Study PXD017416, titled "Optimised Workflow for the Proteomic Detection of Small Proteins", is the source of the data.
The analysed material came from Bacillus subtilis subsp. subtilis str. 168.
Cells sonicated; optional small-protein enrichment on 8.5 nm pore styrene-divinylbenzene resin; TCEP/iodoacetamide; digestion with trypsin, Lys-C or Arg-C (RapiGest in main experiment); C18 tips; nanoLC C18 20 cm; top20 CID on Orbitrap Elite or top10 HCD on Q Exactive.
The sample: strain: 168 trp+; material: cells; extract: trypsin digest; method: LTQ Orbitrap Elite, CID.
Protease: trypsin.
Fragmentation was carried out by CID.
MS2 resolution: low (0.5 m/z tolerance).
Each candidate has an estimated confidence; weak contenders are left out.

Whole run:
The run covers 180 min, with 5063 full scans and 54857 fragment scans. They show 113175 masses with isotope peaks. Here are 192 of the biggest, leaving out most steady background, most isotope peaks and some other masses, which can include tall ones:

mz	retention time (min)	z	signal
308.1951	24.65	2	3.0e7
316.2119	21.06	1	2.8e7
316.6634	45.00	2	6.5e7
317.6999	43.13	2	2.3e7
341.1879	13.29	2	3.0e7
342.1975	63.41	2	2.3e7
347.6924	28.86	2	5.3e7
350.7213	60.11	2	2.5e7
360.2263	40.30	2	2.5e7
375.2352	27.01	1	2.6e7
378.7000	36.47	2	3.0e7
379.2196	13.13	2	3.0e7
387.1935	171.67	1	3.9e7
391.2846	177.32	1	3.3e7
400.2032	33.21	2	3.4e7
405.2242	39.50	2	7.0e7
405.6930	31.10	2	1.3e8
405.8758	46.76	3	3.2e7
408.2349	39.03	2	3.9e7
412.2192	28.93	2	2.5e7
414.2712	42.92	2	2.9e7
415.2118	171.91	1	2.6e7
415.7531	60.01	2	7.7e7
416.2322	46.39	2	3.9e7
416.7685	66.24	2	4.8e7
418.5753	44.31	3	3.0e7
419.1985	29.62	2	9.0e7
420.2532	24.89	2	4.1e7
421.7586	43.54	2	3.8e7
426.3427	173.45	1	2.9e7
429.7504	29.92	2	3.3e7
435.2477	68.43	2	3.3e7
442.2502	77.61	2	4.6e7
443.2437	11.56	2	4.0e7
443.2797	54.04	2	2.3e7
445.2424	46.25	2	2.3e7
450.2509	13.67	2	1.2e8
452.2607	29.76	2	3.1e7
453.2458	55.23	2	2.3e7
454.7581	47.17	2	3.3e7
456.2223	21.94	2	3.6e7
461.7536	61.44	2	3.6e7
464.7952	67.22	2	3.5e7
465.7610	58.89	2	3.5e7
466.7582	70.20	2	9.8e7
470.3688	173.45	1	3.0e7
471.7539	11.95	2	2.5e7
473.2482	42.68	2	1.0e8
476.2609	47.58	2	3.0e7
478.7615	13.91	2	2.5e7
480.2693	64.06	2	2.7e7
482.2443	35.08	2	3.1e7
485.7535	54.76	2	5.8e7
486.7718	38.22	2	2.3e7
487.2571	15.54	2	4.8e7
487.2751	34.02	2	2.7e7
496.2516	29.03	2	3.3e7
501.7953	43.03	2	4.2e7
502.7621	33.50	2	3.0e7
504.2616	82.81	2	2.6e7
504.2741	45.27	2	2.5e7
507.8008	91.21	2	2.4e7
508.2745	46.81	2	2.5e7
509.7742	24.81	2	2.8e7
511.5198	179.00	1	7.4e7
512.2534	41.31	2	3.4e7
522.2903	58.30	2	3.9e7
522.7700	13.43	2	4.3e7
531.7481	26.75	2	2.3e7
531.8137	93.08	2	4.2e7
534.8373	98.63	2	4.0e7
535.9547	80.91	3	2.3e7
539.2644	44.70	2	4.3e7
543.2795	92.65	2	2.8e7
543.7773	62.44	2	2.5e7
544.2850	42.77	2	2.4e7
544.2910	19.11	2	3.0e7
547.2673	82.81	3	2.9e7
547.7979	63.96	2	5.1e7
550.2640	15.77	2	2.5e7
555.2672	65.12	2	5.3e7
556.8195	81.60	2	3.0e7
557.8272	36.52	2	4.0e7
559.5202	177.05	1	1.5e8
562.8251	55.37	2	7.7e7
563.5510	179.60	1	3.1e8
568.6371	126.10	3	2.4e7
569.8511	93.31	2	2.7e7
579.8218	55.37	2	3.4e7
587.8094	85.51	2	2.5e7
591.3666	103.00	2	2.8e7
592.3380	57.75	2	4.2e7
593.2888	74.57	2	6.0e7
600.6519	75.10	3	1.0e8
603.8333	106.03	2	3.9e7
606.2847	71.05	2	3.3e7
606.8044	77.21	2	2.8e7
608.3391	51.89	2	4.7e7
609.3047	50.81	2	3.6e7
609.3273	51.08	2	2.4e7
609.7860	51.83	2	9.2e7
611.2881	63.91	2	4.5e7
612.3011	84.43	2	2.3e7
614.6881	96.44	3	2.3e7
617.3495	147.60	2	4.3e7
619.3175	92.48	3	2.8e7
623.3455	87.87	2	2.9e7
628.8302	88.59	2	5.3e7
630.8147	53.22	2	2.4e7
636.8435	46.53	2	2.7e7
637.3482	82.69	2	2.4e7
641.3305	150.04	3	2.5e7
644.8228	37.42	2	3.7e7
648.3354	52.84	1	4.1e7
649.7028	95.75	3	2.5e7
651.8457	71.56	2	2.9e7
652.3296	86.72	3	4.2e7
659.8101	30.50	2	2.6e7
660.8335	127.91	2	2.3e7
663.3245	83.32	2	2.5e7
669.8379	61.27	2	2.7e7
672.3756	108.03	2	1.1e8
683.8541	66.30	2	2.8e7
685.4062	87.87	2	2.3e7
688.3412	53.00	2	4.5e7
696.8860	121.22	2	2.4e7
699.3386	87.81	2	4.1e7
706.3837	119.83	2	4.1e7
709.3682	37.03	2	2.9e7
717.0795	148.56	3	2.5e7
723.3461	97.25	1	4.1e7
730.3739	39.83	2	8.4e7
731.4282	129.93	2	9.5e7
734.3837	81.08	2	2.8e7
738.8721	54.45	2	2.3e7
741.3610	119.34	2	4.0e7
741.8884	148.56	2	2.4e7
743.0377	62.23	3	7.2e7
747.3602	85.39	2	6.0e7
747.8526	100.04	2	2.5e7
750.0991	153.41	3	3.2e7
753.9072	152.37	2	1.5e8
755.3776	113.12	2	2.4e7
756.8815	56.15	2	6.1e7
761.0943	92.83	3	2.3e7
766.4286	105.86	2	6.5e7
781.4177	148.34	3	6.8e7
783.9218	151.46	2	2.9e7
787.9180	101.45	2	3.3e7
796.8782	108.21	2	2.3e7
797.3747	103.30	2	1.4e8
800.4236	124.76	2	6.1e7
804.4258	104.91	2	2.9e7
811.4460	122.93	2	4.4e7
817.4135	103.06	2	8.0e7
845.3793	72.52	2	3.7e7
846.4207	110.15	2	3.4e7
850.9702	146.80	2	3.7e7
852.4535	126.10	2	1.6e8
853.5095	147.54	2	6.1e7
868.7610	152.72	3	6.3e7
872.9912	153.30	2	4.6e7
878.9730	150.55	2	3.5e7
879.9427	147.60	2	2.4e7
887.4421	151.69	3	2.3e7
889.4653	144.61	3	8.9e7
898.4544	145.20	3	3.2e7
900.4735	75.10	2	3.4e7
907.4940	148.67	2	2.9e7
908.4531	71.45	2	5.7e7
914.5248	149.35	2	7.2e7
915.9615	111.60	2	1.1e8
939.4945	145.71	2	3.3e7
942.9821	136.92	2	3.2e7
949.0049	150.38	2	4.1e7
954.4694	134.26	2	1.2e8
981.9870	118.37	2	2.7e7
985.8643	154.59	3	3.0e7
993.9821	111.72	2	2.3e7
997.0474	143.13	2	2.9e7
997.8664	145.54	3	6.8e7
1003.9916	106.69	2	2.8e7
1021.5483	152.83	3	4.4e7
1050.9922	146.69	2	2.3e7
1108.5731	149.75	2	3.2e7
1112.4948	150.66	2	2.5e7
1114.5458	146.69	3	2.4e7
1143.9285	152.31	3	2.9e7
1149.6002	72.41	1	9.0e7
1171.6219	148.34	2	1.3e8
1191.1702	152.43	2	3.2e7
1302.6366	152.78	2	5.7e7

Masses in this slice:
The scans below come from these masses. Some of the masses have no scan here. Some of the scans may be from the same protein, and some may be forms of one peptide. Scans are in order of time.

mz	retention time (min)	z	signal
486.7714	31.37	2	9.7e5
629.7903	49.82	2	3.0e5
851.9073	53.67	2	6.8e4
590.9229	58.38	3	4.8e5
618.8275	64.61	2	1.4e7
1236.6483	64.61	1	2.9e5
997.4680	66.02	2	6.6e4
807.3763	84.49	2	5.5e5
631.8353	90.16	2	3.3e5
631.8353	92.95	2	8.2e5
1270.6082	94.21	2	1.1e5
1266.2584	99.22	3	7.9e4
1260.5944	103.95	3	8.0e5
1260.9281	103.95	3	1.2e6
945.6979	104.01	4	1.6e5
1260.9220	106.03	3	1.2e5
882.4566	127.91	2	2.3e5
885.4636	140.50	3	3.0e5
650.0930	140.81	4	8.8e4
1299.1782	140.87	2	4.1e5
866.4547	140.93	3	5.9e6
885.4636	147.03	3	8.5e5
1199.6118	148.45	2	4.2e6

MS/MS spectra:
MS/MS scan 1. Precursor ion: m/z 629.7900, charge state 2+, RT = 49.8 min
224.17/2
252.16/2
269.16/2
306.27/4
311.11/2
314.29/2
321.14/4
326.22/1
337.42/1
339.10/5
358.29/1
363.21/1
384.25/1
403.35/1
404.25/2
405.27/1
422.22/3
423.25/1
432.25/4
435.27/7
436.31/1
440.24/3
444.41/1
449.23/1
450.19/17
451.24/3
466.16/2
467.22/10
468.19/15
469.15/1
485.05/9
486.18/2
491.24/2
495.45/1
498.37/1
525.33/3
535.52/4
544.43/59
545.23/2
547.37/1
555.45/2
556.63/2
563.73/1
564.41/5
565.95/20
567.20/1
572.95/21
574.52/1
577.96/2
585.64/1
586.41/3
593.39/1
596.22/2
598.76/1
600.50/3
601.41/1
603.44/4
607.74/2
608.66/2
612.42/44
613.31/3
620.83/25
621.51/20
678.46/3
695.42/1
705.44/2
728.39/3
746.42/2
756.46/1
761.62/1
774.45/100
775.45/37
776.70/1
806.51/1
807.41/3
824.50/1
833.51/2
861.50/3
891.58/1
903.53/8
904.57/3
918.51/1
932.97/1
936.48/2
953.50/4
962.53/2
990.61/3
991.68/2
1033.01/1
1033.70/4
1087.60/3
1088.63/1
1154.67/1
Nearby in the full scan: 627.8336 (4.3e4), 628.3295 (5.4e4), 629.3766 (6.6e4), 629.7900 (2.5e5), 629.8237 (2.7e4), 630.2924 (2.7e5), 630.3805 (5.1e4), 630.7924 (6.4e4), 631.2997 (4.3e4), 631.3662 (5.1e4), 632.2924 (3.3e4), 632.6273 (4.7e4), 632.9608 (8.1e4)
Leading candidate: NGPSEPLEEMR
Estimated confidence: 0.99
Protein: Aspartate aminotransferase (aspB, P53001)
Annotation: 252.16 is b3-17 | 306.27 is y2 | 435.27 is y3 | 436.31 is y3 iso1 | 467.22 is b5-18 | 468.19 is b5-17 | 469.15 is b5-17 iso1 | 544.43 is y9^2 | 572.95 is y10^2 | 620.83 is p-18^2 | 678.46 is b7-17 | 774.45 is y6 | 775.45 is y6 iso1 | 807.41 is b8-17 | 903.53 is y7 | 904.57 is y7 iso1 | 936.48 is b9-17 | 953.50 is b9 | 990.61 is y8 | 991.68 is y8 iso1 | 1087.60 is y9 | 1088.63 is y9 iso1

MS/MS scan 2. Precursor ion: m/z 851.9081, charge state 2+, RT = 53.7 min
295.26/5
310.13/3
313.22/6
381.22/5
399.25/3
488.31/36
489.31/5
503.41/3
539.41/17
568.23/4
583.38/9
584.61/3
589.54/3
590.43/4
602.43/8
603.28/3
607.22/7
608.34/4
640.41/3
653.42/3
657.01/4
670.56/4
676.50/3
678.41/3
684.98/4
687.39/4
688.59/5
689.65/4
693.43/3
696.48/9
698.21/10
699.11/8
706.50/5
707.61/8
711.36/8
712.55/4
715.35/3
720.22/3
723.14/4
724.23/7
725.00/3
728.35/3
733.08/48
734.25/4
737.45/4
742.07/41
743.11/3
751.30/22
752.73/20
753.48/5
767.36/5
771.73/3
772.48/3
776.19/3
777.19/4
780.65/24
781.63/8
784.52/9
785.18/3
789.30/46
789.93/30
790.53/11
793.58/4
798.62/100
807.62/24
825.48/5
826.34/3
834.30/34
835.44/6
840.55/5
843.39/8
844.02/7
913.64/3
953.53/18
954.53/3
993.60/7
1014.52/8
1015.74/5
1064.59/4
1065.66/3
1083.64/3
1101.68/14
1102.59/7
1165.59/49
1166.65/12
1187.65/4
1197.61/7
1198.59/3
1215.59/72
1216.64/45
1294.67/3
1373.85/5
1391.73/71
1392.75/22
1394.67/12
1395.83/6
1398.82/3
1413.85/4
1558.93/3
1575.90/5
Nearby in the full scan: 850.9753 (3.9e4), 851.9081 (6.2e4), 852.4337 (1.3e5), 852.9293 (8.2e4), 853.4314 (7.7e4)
Leading candidate: AMTNLASHSTSNPTSIA
Estimated confidence: 0.98
Protein: Aspartate aminotransferase (aspB, P53001)
Annotation: 488.31 is y5 | 489.31 is y5 iso1 | 503.41 is a5 | 742.07 is y15-18^2 or b15-18^2 | 751.30 is y15^2 or b15^2 | 772.48 is y8-18 | 807.62 is b16^2 or y16-18^2 | 913.64 is b9 | 1014.52 is y10 or b10 | 1101.68 is y11 or b11 | 1197.61 is b12-18 | 1215.59 is b12 | 1216.64 is b12 iso1 | 1294.67 is b13-18 | 1413.85 is b14

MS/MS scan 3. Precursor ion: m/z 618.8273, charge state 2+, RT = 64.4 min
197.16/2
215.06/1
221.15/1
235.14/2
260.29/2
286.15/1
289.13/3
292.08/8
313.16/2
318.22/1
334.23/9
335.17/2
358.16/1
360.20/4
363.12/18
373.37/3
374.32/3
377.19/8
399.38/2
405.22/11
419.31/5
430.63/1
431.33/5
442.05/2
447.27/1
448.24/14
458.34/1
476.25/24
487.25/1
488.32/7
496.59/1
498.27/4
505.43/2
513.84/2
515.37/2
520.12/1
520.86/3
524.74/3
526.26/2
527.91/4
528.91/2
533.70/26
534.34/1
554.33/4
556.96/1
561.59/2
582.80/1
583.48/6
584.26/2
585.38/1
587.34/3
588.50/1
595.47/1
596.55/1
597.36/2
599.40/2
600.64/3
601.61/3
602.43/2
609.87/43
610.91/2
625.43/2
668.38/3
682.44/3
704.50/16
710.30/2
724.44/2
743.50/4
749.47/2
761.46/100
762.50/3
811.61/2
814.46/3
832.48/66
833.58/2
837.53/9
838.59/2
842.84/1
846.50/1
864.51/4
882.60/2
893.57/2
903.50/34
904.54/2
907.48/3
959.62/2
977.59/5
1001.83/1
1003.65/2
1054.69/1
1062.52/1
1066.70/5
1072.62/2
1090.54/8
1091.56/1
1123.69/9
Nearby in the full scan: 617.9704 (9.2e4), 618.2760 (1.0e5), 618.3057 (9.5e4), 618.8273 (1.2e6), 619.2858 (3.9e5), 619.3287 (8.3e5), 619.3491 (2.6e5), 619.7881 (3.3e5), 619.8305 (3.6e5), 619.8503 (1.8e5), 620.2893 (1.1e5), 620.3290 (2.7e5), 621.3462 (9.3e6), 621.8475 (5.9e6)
Leading candidate: IGYAAGSEDIIK
Estimated confidence: 0.99
Protein: Aspartate aminotransferase (aspB, P53001)
Annotation: 260.29 is y2 | 334.23 is b3 | 373.37 is y3 | 377.19 is a4 | 405.22 is b4 | 448.24 is a5 | 476.25 is b5 | 488.32 is y4 | 533.70 is y10^2 | 599.40 is y5-18 | 609.87 is p-18^2 | 704.50 is y6 | 743.50 is y7-18 | 749.47 is b8 | 761.46 is y7 | 762.50 is y7 iso1 | 814.46 is y8-18 | 832.48 is y8 | 833.58 is y8 iso1 | 864.51 is b9 | 903.50 is y9 | 904.54 is y9 iso1 | 977.59 is b10 | 1066.70 is y10 | 1072.62 is b11-18 | 1090.54 is b11 | 1091.56 is b11 iso1 | 1123.69 is y11

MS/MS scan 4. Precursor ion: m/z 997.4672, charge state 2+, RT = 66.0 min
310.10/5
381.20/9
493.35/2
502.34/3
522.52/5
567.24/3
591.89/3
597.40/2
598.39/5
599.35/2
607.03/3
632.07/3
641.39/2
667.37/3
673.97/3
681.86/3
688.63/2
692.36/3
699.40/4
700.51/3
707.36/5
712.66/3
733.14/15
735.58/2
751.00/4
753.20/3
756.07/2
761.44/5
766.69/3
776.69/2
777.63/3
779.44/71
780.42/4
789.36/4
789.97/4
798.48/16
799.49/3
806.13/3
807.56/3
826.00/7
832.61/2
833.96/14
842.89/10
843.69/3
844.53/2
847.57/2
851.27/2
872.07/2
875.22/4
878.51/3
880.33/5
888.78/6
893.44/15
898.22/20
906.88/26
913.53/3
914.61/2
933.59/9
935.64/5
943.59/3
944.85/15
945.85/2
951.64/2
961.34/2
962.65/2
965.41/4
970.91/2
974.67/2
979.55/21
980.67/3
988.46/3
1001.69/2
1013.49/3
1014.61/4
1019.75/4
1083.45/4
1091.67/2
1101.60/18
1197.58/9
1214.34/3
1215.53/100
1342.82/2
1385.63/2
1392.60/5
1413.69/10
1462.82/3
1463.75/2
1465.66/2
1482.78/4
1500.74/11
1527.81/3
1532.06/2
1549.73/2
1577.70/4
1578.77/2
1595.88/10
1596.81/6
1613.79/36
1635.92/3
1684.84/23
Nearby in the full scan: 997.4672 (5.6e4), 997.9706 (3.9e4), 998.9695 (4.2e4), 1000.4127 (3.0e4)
Compared with scan 2, the neutral mass is about 291.12 Da heavier. The peaks in common include that scan's b9, b12 and b14. Shifted by that mass: scan 2's y5 to 779.44 (y7 here).
Leading candidate: AMTNLASHSTSNPTSIAQY
Estimated confidence: 0.99
Protein: Aspartate aminotransferase (aspB, P53001)
Annotation: 310.10 is y2 | 381.20 is y3 | 761.44 is y7-18 | 779.44 is y7 | 780.42 is y7 iso1 | 798.48 is a8 or b16-18^2 | 833.96 is b17-18^2 | 842.89 is b17^2 | 893.44 is y8 | 906.88 is b18^2 | 913.53 is b9 | 1014.61 is b10 | 1083.45 is b11-18 | 1101.60 is b11 | 1197.58 is b12-18 | 1215.53 is b12 | 1385.63 is a14 | 1392.60 is y13 | 1413.69 is b14 | 1482.78 is b15-18 | 1500.74 is b15 | 1595.88 is b16-18 | 1613.79 is b16 | 1684.84 is b17

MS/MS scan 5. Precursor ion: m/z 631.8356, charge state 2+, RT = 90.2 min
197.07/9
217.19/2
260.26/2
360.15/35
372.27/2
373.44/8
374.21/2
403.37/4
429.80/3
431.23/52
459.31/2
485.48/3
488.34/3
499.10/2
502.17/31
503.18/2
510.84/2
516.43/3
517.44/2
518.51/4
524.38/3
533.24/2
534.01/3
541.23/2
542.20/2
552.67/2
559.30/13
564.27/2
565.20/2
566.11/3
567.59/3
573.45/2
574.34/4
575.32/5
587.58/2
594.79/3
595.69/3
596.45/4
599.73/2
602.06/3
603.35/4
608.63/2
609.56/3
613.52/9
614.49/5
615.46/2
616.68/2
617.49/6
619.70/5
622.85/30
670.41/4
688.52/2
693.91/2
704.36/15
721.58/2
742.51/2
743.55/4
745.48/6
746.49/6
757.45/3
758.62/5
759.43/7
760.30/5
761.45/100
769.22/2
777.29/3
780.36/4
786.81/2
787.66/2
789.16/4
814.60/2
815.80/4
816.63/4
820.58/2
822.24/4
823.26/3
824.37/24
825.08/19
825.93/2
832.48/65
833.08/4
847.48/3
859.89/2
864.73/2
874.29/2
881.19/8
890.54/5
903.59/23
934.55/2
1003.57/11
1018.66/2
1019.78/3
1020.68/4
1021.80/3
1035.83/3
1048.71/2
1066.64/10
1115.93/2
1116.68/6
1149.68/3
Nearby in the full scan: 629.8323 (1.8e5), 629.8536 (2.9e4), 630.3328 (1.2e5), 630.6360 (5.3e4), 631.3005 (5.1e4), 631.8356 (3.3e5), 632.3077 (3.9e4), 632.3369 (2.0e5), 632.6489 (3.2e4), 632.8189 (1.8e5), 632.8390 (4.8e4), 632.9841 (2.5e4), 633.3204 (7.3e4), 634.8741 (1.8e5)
Leading candidate: no peptide assigned

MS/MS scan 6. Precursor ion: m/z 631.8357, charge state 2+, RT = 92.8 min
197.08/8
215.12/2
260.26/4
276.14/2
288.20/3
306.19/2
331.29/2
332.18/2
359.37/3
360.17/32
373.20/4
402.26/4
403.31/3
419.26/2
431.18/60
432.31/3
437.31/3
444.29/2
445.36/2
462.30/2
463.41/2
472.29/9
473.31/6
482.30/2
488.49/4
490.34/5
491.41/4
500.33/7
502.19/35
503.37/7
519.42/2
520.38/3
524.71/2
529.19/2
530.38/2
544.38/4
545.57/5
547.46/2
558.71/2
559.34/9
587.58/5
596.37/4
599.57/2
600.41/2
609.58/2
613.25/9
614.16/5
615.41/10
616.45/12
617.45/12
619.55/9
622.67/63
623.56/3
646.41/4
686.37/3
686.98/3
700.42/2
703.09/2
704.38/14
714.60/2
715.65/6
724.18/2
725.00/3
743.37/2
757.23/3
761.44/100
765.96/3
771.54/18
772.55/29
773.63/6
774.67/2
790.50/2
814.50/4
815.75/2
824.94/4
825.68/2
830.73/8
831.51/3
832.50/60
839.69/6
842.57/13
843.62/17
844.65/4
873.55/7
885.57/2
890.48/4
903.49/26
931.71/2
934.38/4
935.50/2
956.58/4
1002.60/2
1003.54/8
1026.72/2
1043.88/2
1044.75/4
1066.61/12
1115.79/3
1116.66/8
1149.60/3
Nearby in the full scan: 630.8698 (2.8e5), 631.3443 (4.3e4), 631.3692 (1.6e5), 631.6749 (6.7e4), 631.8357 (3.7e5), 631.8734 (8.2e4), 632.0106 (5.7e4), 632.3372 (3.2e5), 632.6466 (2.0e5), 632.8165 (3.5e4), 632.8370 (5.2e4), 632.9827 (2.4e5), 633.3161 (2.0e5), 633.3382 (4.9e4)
Compared with scan 3, this peptide measures about 26.02 Da heavier. Recurring here: that scan's y2, y6, y7, y8, y9 and y10. Moved by the same mass: that scan's b3 to 360.17, b4 to 431.18, b5 to 502.19, b9 to 890.48, b10 to 1003.54.
Leading candidate: [+26.0157]-IGYAAGSEDIIK
Estimated confidence: 0.90
Protein: Aspartate aminotransferase (aspB, P53001)
Annotation: 197.08 is b2 | 260.26 is y2 | 332.18 is a3 | 360.17 is b3 | 431.18 is b4 | 432.31 is b4 iso1 | 502.19 is b5 | 503.37 is b5 iso1 | 559.34 is b6 | 617.45 is y5 | 622.67 is p-18^2 | 646.41 is b7 | 686.37 is y6-18 | 704.38 is y6 | 761.44 is y7 | 814.50 is y8-18 | 832.50 is y8 | 890.48 is b9 | 903.49 is y9 | 1003.54 is b10 | 1066.61 is y10 | 1116.66 is b11

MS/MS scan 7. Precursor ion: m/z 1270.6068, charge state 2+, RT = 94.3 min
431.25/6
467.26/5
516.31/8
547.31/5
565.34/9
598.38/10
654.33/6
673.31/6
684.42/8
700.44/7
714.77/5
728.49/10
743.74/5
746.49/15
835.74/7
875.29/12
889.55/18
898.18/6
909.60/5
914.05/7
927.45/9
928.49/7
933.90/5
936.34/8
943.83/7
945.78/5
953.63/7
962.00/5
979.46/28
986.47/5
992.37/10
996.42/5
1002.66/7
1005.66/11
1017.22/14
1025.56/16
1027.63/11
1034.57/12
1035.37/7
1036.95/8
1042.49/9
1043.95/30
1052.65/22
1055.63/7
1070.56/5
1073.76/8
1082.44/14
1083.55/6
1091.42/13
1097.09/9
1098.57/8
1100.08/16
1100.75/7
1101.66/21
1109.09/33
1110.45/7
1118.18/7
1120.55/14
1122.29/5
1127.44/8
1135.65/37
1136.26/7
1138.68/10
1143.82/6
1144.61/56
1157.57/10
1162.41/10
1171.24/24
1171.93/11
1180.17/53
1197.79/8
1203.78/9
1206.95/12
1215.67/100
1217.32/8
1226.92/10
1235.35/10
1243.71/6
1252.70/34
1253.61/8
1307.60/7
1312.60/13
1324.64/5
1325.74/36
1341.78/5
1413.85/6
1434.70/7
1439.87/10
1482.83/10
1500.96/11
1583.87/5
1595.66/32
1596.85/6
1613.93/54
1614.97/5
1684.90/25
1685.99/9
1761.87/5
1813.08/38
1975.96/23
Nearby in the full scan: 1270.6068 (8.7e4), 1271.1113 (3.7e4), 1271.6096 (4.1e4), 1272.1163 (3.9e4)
Against scan 4, this peptide measures about 546.28 Da heavier. Shared peaks include that scan's b11, b12, b14, b15, b16 and b17. Moved by the same mass, divided by the ion's charge: scan 4's b18^2 to 1180.17 (b24^2 here), y3 to 927.45 (y9 here), y7 to 1325.74 (y13 here), y8 to 1439.87 (y14 here).
Leading candidate: AMTNLASHSTSNPTSIAQYGAIAAY
Estimated confidence: 0.99
Protein: Aspartate aminotransferase (aspB, P53001)
Annotation: 547.31 is y6-18 | 565.34 is y6 | 728.49 is y7 | 909.60 is y9-18 | 927.45 is y9 | 986.47 is a10 | 996.42 is b10-18 | 1005.66 is y20^2 | 1017.22 is b20^2 | 1052.65 is b21^2 | 1073.76 is a11 | 1101.66 is b11 | 1109.09 is b22^2 | 1144.61 is b23^2 | 1180.17 is b24^2 | 1197.79 is b12-18 | 1215.67 is b12 | 1235.35 is y24^2 | 1312.60 is b13 | 1325.74 is y13 | 1413.85 is b14 | 1439.87 is y14 | 1482.83 is b15-18 | 1500.96 is b15 | 1613.93 is b16 | 1614.97 is b16 iso1 | 1684.90 is b17 | 1685.99 is b17 iso1 | 1813.08 is b18 | 1975.96 is b19

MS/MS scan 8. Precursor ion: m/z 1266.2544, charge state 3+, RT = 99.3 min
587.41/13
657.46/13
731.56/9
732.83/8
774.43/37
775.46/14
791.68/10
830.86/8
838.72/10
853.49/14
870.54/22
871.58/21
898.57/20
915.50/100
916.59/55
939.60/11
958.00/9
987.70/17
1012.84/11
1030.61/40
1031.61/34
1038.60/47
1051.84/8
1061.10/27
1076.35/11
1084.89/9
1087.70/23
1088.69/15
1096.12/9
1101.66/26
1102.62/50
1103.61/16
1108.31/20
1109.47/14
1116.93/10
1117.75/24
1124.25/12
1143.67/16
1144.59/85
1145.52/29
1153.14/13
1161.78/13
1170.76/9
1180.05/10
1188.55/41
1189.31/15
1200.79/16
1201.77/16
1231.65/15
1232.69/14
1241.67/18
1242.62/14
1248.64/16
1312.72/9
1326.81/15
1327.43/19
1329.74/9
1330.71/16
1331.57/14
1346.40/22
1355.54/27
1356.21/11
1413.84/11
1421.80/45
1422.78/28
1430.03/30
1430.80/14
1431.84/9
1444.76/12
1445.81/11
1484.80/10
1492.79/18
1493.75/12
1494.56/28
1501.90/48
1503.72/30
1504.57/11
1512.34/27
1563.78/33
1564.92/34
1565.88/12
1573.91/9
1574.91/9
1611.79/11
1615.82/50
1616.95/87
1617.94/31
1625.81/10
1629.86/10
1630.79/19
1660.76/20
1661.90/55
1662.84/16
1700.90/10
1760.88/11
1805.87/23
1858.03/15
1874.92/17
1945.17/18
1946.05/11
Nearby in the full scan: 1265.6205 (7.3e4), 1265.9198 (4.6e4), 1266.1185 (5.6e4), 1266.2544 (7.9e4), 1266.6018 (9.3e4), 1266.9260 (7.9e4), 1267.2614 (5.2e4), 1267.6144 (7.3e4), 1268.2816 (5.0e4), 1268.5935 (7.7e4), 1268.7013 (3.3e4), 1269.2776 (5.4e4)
Leading candidate: AM[+15.9949]TNLASHSTSNPTSIAQ[+0.9840]YGAIAAYNGPSEPLEEMR
Estimated confidence: 0.30
Lower-ranked matches: AM[+15.9949]TNLASHSTSN[+0.9840]PTSIAQYGAIAAYNGPSEPLEEMR (prob. 0.25); AM[+15.9949]TN[+0.9840]LASHSTSNPTSIAQYGAIAAYNGPSEPLEEMR (prob. 0.10); AM[+15.9949]TNLASHSTSNPTSIAQYGAIAAYN[+0.9840]GPSEPLEEMR (prob. 0.10)
Positional isomers that this scan does not fully resolve.
Protein: Aspartate aminotransferase (aspB, P53001), if the peptide is right
Annotation (top candidate): 774.43 is y6 | 775.46 is y6 iso1 | 915.50 is b18^2 | 1030.61 is b10 | 1061.10 is b21^2 | 1084.89 is y20^2 | 1087.70 is y9 | 1088.69 is y9 iso1 | 1117.75 is b22^2 or b11 | 1144.59 is y10 | 1145.52 is y10 iso1 | 1153.14 is b23^2 | 1188.55 is b24^2 | 1231.65 is b12 | 1232.69 is b12 iso1 | 1241.67 is y11-17 | 1242.62 is y11-17 iso1 | 1327.43 is b26^2 | 1421.80 is y12 | 1422.78 is y12 iso1 | 1492.79 is y13 | 1493.75 is y13 iso1 | 1512.34 is b30^2 | 1563.78 is y14 | 1564.92 is y14 iso1 | 1611.79 is b16-18 | 1625.81 is y31^2 | 1629.86 is b16 | 1700.90 is b17

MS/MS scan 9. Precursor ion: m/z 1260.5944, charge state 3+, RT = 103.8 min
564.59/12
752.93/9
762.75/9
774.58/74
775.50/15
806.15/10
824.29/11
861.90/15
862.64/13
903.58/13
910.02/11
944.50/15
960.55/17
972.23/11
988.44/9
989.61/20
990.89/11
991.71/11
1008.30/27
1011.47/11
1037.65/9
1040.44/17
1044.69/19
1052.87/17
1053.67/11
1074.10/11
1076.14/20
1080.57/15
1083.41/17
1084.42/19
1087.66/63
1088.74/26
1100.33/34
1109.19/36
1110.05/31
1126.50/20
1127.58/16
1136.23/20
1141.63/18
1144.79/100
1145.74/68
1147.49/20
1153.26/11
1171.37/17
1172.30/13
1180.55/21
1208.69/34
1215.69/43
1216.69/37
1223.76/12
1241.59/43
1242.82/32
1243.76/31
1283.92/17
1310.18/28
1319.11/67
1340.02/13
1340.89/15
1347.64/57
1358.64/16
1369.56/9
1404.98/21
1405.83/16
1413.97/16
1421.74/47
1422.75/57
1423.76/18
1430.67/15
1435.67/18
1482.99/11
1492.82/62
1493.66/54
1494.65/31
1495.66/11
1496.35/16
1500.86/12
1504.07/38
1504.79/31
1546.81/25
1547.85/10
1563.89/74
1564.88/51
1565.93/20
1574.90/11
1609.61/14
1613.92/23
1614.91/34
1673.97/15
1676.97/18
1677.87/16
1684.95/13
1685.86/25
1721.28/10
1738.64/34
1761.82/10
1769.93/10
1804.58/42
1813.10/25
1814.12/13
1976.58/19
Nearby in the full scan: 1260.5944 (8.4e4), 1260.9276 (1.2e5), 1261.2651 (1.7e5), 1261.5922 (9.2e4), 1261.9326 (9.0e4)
Against scan 7, this peptide measures about 1239.56 Da heavier. Shared peaks include that scan's b12, b15, b16, b17, b18, b21^2, b22^2 and b24^2.
Leading candidate: AMTNLASHSTSNPTSIAQYGAIAAYNGPSEPLEEMR
Estimated confidence: 0.99
Protein: Aspartate aminotransferase (aspB, P53001)
Annotation: 774.58 is y6 | 775.50 is y6 iso1 | 903.58 is y7 | 1008.30 is b20-18^2 | 1052.87 is b21^2 | 1087.66 is y9 | 1088.74 is y9 iso1 | 1100.33 is b22-18^2 | 1109.19 is b22^2 | 1144.79 is b23^2 or y10 | 1171.37 is b24-18^2 | 1180.55 is b24^2 | 1215.69 is b12 | 1216.69 is b12 iso1 | 1319.11 is b26^2 | 1421.74 is y12 | 1492.82 is y13 | 1493.66 is y13 iso1 | 1500.86 is b15 | 1504.07 is b30^2 | 1563.89 is y14 | 1564.88 is y14 iso1 | 1613.92 is b16 | 1676.97 is y15 | 1677.87 is y15 iso1 | 1684.95 is b17 | 1813.10 is b18 | 1814.12 is b18 iso1

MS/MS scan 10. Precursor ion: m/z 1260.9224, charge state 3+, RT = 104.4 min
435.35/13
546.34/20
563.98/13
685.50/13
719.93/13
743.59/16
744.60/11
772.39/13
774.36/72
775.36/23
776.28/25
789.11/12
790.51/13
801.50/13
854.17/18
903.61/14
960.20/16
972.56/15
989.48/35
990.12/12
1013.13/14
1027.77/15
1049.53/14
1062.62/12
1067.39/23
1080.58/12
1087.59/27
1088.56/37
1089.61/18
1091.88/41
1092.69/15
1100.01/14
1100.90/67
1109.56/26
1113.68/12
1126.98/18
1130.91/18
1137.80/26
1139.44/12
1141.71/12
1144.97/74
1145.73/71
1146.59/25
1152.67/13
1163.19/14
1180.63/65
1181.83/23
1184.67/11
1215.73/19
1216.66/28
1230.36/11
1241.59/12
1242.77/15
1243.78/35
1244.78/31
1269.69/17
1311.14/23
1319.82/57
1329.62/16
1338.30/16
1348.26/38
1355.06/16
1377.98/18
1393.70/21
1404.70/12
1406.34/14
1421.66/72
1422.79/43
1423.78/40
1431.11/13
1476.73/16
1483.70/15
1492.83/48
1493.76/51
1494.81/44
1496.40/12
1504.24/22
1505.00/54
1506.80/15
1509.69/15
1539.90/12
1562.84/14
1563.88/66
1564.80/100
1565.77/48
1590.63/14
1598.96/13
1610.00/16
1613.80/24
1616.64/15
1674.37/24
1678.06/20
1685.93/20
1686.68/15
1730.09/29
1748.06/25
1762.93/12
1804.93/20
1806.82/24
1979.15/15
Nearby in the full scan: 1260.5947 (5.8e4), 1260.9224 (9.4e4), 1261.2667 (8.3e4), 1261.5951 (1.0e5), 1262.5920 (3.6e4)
Leading candidate: AMTNLASHSTSN[+0.9840]PTSIAQYGAIAAYNGPSEPLEEMR
Estimated confidence: 0.25
Lower-ranked matches: AMTNLASHSTSNPTSIAQ[+0.9840]YGAIAAYNGPSEPLEEMR (prob. 0.20); AMTN[+0.9840]LASHSTSNPTSIAQYGAIAAYNGPSEPLEEMR (prob. 0.20); AMTNLASHSTSNPTSIAQYGAIAAYN[+0.9840]GPSEPLEEMR (prob. 0.15)
Positional isomers that this scan does not fully resolve.
Protein: Aspartate aminotransferase (aspB, P53001), if the peptide is right
Annotation (top candidate): 435.35 is y3 | 546.34 is y4-18 | 774.36 is y6 | 775.36 is y6 iso1 | 903.61 is y7 | 972.56 is y8-18 | 1087.59 is y9 | 1109.56 is b22^2 | 1144.97 is b23^2 | 1180.63 is b24^2 | 1216.66 is b12 | 1404.70 is y12-17 | 1421.66 is y12 | 1422.79 is y12 iso1 | 1492.83 is y13 | 1493.76 is y13 iso1 | 1504.24 is b30^2 | 1563.88 is y14 | 1590.63 is y30^2 | 1685.93 is b17 | 1748.06 is y16 | 1804.93 is y17

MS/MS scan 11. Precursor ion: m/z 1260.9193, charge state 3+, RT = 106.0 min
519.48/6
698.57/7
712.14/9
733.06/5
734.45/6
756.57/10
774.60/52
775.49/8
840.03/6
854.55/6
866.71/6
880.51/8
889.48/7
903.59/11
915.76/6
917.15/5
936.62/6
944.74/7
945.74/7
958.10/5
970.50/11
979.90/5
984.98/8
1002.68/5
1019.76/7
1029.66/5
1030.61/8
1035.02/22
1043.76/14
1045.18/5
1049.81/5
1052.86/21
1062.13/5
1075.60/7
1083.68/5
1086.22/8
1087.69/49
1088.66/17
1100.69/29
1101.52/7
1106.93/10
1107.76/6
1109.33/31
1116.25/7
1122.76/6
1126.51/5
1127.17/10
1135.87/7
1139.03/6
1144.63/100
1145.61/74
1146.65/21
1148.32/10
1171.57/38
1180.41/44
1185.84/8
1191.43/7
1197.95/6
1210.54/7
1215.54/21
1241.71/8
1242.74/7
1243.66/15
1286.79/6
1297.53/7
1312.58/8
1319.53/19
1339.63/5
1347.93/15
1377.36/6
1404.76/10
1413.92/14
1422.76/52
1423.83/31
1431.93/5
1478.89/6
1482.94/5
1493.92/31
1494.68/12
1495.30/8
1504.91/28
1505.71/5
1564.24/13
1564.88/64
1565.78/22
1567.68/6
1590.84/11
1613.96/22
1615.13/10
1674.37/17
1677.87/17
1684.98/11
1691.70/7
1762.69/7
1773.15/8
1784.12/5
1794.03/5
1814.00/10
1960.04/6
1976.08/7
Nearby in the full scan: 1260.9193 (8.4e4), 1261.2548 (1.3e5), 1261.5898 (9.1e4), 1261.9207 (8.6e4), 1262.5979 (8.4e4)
Relative to scan 9, the neutral mass is about 0.97 Da heavier. Shared peaks include scan 9's b17, b21^2, b22^2, b24^2, b26^2, y6, y7 and y9.
Leading candidate: AMTNLASHSTSNPTSIAQYGAIAAYN[+0.9840]GPSEPLEEMR
Estimated confidence: 0.85
Protein: Aspartate aminotransferase (aspB, P53001)
Annotation: 712.14 is y12^2 | 756.57 is y6-18 | 774.60 is y6 | 775.49 is y6 iso1 | 903.59 is y7 | 984.98 is y18^2 | 1043.76 is b21-18^2 | 1052.86 is b21^2 | 1083.68 is b11-18 | 1087.69 is y9 | 1088.66 is y9 iso1 | 1109.33 is b22^2 | 1144.63 is y10 | 1145.61 is y10 iso1 | 1180.41 is b24^2 | 1215.54 is b12 | 1241.71 is y11-18 | 1312.58 is b13 | 1319.53 is b26^2 | 1347.93 is b27^2 | 1404.76 is y12-18 | 1413.92 is b14 | 1422.76 is y12 | 1423.83 is y12 iso1 | 1493.92 is y13 | 1495.30 is b30-18^2 | 1564.88 is y14 | 1565.78 is y14 iso1 | 1613.96 is b16 | 1615.13 is b16 iso1 | 1677.87 is y15 | 1684.98 is b17 | 1976.08 is b19

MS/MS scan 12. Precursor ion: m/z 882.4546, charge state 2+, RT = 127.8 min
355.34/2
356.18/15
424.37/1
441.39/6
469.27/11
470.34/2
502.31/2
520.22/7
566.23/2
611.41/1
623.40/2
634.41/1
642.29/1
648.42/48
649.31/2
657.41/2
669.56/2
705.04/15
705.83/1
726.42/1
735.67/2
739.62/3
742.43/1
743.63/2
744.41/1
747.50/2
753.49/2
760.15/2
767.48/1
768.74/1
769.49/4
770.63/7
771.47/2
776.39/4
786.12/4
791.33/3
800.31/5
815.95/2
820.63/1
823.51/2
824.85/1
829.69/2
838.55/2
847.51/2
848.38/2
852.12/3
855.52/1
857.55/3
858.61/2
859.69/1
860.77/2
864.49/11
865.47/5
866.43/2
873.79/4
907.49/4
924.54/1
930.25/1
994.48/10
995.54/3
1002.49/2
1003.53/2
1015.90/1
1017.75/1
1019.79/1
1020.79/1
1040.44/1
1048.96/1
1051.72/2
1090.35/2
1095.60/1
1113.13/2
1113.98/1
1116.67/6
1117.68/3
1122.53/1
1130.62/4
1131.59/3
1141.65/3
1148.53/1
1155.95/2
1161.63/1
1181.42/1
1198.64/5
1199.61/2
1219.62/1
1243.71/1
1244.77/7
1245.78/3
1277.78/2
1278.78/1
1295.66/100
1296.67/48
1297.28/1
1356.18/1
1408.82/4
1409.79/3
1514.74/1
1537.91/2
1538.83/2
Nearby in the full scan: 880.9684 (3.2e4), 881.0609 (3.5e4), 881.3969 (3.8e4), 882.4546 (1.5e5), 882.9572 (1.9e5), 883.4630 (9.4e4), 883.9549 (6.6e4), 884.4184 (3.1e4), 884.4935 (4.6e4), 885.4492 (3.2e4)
Leading candidate: LIEIPGFSC[+57.0215]VKPEGAF
Estimated confidence: 0.99
Protein: Aspartate aminotransferase (aspB, P53001)
Annotation: 356.18 is b3 | 441.39 is a4 | 469.27 is b4 | 470.34 is b4 iso1 | 520.22 is y5 | 648.42 is y6 | 649.31 is y6 iso1 | 705.04 is y13^2 | 747.50 is y7 | 753.49 is b7-17 | 769.49 is y14^2 | 770.63 is b7 | 771.47 is b7 iso1 | 857.55 is b8 | 907.49 is y8 | 994.48 is y9 | 995.54 is y9 iso1 | 1116.67 is b10 | 1117.68 is b10 iso1 | 1141.65 is y10 | 1198.64 is y11 | 1199.61 is y11 iso1 | 1244.77 is b11 | 1245.78 is b11 iso1 | 1295.66 is y12 | 1296.67 is y12 iso1 | 1408.82 is y13 | 1409.79 is y13 iso1 | 1537.91 is y14 | 1538.83 is y14 iso1

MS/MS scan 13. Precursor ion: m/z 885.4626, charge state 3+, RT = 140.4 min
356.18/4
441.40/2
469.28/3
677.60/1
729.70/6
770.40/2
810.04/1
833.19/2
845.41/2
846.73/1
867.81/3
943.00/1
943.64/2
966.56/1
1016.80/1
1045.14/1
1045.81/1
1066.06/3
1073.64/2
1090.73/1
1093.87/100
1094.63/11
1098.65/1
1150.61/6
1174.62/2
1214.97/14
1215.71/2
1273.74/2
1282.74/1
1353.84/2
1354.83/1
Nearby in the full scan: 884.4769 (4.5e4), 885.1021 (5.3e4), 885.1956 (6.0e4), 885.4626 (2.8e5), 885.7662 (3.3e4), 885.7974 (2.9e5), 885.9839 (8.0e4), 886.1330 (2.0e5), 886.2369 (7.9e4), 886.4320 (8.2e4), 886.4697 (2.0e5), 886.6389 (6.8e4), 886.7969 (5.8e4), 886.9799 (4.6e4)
Leading candidate: LIEIPGFSC[+57.0215]VK[+57.0215]PEGAFYLFPNAK
Estimated confidence: 0.35
Protein: Aspartate aminotransferase (aspB, P53001), if the peptide is right
Annotation: 356.18 is b3 | 469.28 is b4 | 729.70 is y19^3 | 770.40 is b7 | 1093.87 is y19^2 | 1214.97 is y21^2

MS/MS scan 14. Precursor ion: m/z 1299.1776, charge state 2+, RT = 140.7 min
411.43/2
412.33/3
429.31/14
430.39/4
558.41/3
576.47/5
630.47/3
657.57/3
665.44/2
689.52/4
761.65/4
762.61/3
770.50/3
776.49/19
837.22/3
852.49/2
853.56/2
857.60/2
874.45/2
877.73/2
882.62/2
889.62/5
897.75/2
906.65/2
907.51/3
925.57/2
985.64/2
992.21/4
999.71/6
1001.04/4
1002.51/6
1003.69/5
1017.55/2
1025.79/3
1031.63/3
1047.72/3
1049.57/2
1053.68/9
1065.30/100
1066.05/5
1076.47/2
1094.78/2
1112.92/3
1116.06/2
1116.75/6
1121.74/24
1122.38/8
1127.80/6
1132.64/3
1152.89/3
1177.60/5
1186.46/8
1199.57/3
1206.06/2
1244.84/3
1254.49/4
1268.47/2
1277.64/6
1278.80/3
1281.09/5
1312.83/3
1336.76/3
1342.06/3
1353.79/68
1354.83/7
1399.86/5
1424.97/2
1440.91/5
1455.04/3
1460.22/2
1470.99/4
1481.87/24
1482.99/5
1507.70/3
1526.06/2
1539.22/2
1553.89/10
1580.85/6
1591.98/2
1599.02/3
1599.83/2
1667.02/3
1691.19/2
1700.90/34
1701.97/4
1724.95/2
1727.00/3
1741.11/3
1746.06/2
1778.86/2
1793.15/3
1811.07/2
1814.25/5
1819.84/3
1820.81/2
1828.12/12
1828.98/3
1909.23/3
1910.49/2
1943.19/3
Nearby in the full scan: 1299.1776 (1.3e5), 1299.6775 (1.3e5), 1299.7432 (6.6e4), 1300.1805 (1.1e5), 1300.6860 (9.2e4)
Compared with scan 12, the neutral mass is about 833.45 Da heavier. The peaks in common include that scan's b7, b8, b10 and b11. Moved by the same mass, divided by the ion's charge: that scan's y5 to 1353.79 (y12 here), y6 to 1481.87 (y13 here), y8 to 1741.11 (y15 here), y9 to 1828.12 (y16 here), y13^2 to 1121.74 (y20^2 here).
Leading candidate: LIEIPGFSC[+57.0215]VKPEGAFYLFPNAK
Estimated confidence: 0.99
Protein: Aspartate aminotransferase (aspB, P53001)
Annotation: 411.43 is y4-18 | 412.33 is y4-17 | 429.31 is y4 | 430.39 is y4 iso1 | 558.41 is y5-18 | 576.47 is y5 | 689.52 is y6 | 770.50 is b7 | 852.49 is y7 | 857.60 is b8 | 1017.55 is b9 | 1053.68 is y9-17 | 1065.30 is y19^2 | 1116.75 is b10 | 1121.74 is y20^2 | 1127.80 is y10 | 1186.46 is y21^2 | 1244.84 is b11 | 1336.76 is y12-17 | 1353.79 is y12 | 1354.83 is y12 iso1 | 1470.99 is b13 | 1481.87 is y13 | 1482.99 is y13 iso1 | 1599.02 is b15 | 1599.83 is b15 iso1 | 1741.11 is y15 | 1746.06 is b16 | 1811.07 is y16-17 | 1828.12 is y16 | 1828.98 is y16 iso1 | 1909.23 is b17

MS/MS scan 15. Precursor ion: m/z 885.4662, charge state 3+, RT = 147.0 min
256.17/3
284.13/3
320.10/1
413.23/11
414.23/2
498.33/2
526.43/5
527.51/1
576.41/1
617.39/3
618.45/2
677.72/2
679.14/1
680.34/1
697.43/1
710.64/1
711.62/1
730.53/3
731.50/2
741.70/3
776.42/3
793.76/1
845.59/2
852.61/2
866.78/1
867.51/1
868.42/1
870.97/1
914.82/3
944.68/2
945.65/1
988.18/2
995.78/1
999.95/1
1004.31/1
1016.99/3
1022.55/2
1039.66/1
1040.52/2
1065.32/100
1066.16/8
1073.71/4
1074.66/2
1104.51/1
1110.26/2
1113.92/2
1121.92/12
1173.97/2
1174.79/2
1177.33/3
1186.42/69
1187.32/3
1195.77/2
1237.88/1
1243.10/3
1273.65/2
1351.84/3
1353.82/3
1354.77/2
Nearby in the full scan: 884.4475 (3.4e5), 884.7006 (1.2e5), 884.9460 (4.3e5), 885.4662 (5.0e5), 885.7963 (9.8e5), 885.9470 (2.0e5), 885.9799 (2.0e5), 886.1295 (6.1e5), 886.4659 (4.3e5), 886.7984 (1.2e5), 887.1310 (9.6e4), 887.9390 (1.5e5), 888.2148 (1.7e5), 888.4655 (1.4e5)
Compared with scan 14, this peptide measures about 57.04 Da heavier. The peaks in common include scan 14's y12, y19^2, y20^2 and y21^2.
Leading candidate: [+57.0215]-LIEIPGFSC[+57.0215]VKPEGAFYLFPNAK
Estimated confidence: 0.85
Protein: Aspartate aminotransferase (aspB, P53001)
Annotation: 256.17 is a2 | 284.13 is b2 | 413.23 is b3 | 414.23 is b3 iso1 | 526.43 is b4 | 527.51 is b4 iso1 | 677.72 is y12^2 | 741.70 is y13^2 | 1016.99 is y18^2 | 1040.52 is b18^2 | 1065.32 is y19^2 | 1121.92 is y20^2 | 1177.33 is y21-18^2 | 1186.42 is y21^2 | 1243.10 is y22^2 | 1353.82 is y12 | 1354.77 is y12 iso1

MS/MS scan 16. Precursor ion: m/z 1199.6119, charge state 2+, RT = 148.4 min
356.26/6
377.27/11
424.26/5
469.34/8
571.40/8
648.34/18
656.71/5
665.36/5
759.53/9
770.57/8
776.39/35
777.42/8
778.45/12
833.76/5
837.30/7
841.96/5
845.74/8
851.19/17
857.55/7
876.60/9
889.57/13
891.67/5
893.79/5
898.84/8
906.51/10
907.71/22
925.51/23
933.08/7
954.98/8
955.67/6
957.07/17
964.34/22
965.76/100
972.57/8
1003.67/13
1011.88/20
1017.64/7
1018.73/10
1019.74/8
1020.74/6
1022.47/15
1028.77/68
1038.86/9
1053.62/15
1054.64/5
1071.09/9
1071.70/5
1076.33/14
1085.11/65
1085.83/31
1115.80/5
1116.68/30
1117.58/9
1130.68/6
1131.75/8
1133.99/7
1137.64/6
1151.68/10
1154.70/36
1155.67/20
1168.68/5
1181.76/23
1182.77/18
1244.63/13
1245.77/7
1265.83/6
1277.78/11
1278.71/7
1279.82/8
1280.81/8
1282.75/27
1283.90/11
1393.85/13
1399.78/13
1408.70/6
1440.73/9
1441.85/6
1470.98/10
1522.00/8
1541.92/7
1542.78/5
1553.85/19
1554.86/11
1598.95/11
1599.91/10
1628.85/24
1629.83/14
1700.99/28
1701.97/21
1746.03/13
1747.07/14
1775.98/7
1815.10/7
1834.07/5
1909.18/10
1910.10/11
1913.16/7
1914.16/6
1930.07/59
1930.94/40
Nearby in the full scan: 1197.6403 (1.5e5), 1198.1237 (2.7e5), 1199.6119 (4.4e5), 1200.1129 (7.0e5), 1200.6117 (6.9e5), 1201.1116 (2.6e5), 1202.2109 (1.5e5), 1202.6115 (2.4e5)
Compared with scan 14, the neutral mass is about 199.13 Da lighter. Recurring here: scan 14's b8, b9, b10, b11, b13, b15, b16 and b17. Moved by the same mass: scan 14's y5 to 377.27 (y3 here), y12 to 1154.70 (y10 here), y13 to 1282.75 (y11 here), y15 to 1541.92 (y13 here), y16 to 1628.85 (y14 here).
Leading candidate: LIEIPGFSC[+57.0215]VKPEGAFYLFPN
Estimated confidence: 0.99
Protein: Aspartate aminotransferase (aspB, P53001)
Annotation: 356.26 is b3 | 377.27 is y3 | 469.34 is b4 | 770.57 is b7 | 857.55 is b8 | 965.76 is y17^2 | 1017.64 is b9 | 1085.11 is b19^2 | 1116.68 is b10 | 1117.58 is b10 iso1 | 1137.64 is y10-17 | 1154.70 is y10 | 1155.67 is y10 iso1 | 1244.63 is b11 | 1245.77 is b11 iso1 | 1265.83 is y11-17 | 1282.75 is y11 | 1283.90 is y11 iso1 | 1470.98 is b13 | 1541.92 is y13 | 1542.78 is y13 iso1 | 1598.95 is b15 | 1599.91 is b15 iso1 | 1628.85 is y14 | 1629.83 is y14 iso1 | 1746.03 is b16 | 1747.07 is b16 iso1 | 1775.98 is y15 | 1909.18 is b17 | 1910.10 is b17 iso1 | 1930.07 is y17 | 1930.94 is y17 iso1

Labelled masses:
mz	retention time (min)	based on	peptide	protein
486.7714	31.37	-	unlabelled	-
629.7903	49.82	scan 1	NGPSEPLEEMR	aspB
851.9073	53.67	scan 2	AMTNLASHSTSNPTSIA	aspB
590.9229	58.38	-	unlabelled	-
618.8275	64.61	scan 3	IGYAAGSEDIIK	aspB
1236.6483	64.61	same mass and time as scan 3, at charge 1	IGYAAGSEDIIK	aspB
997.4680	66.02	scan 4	AMTNLASHSTSNPTSIAQY	aspB
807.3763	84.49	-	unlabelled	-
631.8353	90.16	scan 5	unlabelled	-
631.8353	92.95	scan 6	[+26.0157]-IGYAAGSEDIIK	aspB
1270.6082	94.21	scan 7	AMTNLASHSTSNPTSIAQYGAIAAY	aspB
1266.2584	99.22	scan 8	AM[+15.9949]TNLASHSTSNPTSIAQ[+0.9840]YGAIAAYNGPSEPLEEMR (only a guess)	aspB, if the peptide is right
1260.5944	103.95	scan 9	AMTNLASHSTSNPTSIAQYGAIAAYNGPSEPLEEMR	aspB
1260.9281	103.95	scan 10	AMTNLASHSTSN[+0.9840]PTSIAQYGAIAAYNGPSEPLEEMR (only a guess)	aspB, if the peptide is right
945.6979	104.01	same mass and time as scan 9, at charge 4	AMTNLASHSTSNPTSIAQYGAIAAYNGPSEPLEEMR	aspB
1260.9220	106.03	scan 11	AMTNLASHSTSNPTSIAQYGAIAAYN[+0.9840]GPSEPLEEMR	aspB
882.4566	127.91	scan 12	LIEIPGFSC[+57.0215]VKPEGAF	aspB
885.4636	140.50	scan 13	LIEIPGFSC[+57.0215]VK[+57.0215]PEGAFYLFPNAK (only a guess)	aspB, if the peptide is right
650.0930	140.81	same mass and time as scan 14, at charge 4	LIEIPGFSC[+57.0215]VKPEGAFYLFPNAK	aspB
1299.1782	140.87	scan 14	LIEIPGFSC[+57.0215]VKPEGAFYLFPNAK	aspB
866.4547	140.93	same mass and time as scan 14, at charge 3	LIEIPGFSC[+57.0215]VKPEGAFYLFPNAK	aspB
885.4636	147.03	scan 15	[+57.0215]-LIEIPGFSC[+57.0215]VKPEGAFYLFPNAK	aspB
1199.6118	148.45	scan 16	LIEIPGFSC[+57.0215]VKPEGAFYLFPN	aspB

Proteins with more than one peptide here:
- Scans 1, 2, 3, 4, 6, 7, 9, 11, 12, 14, 15 and 16: 9 peptides of Aspartate aminotransferase (aspB, P53001). These scans cover residues 246-293 and 307-329 of its 393 residues. Scans 8, 10 and 13 may belong here too.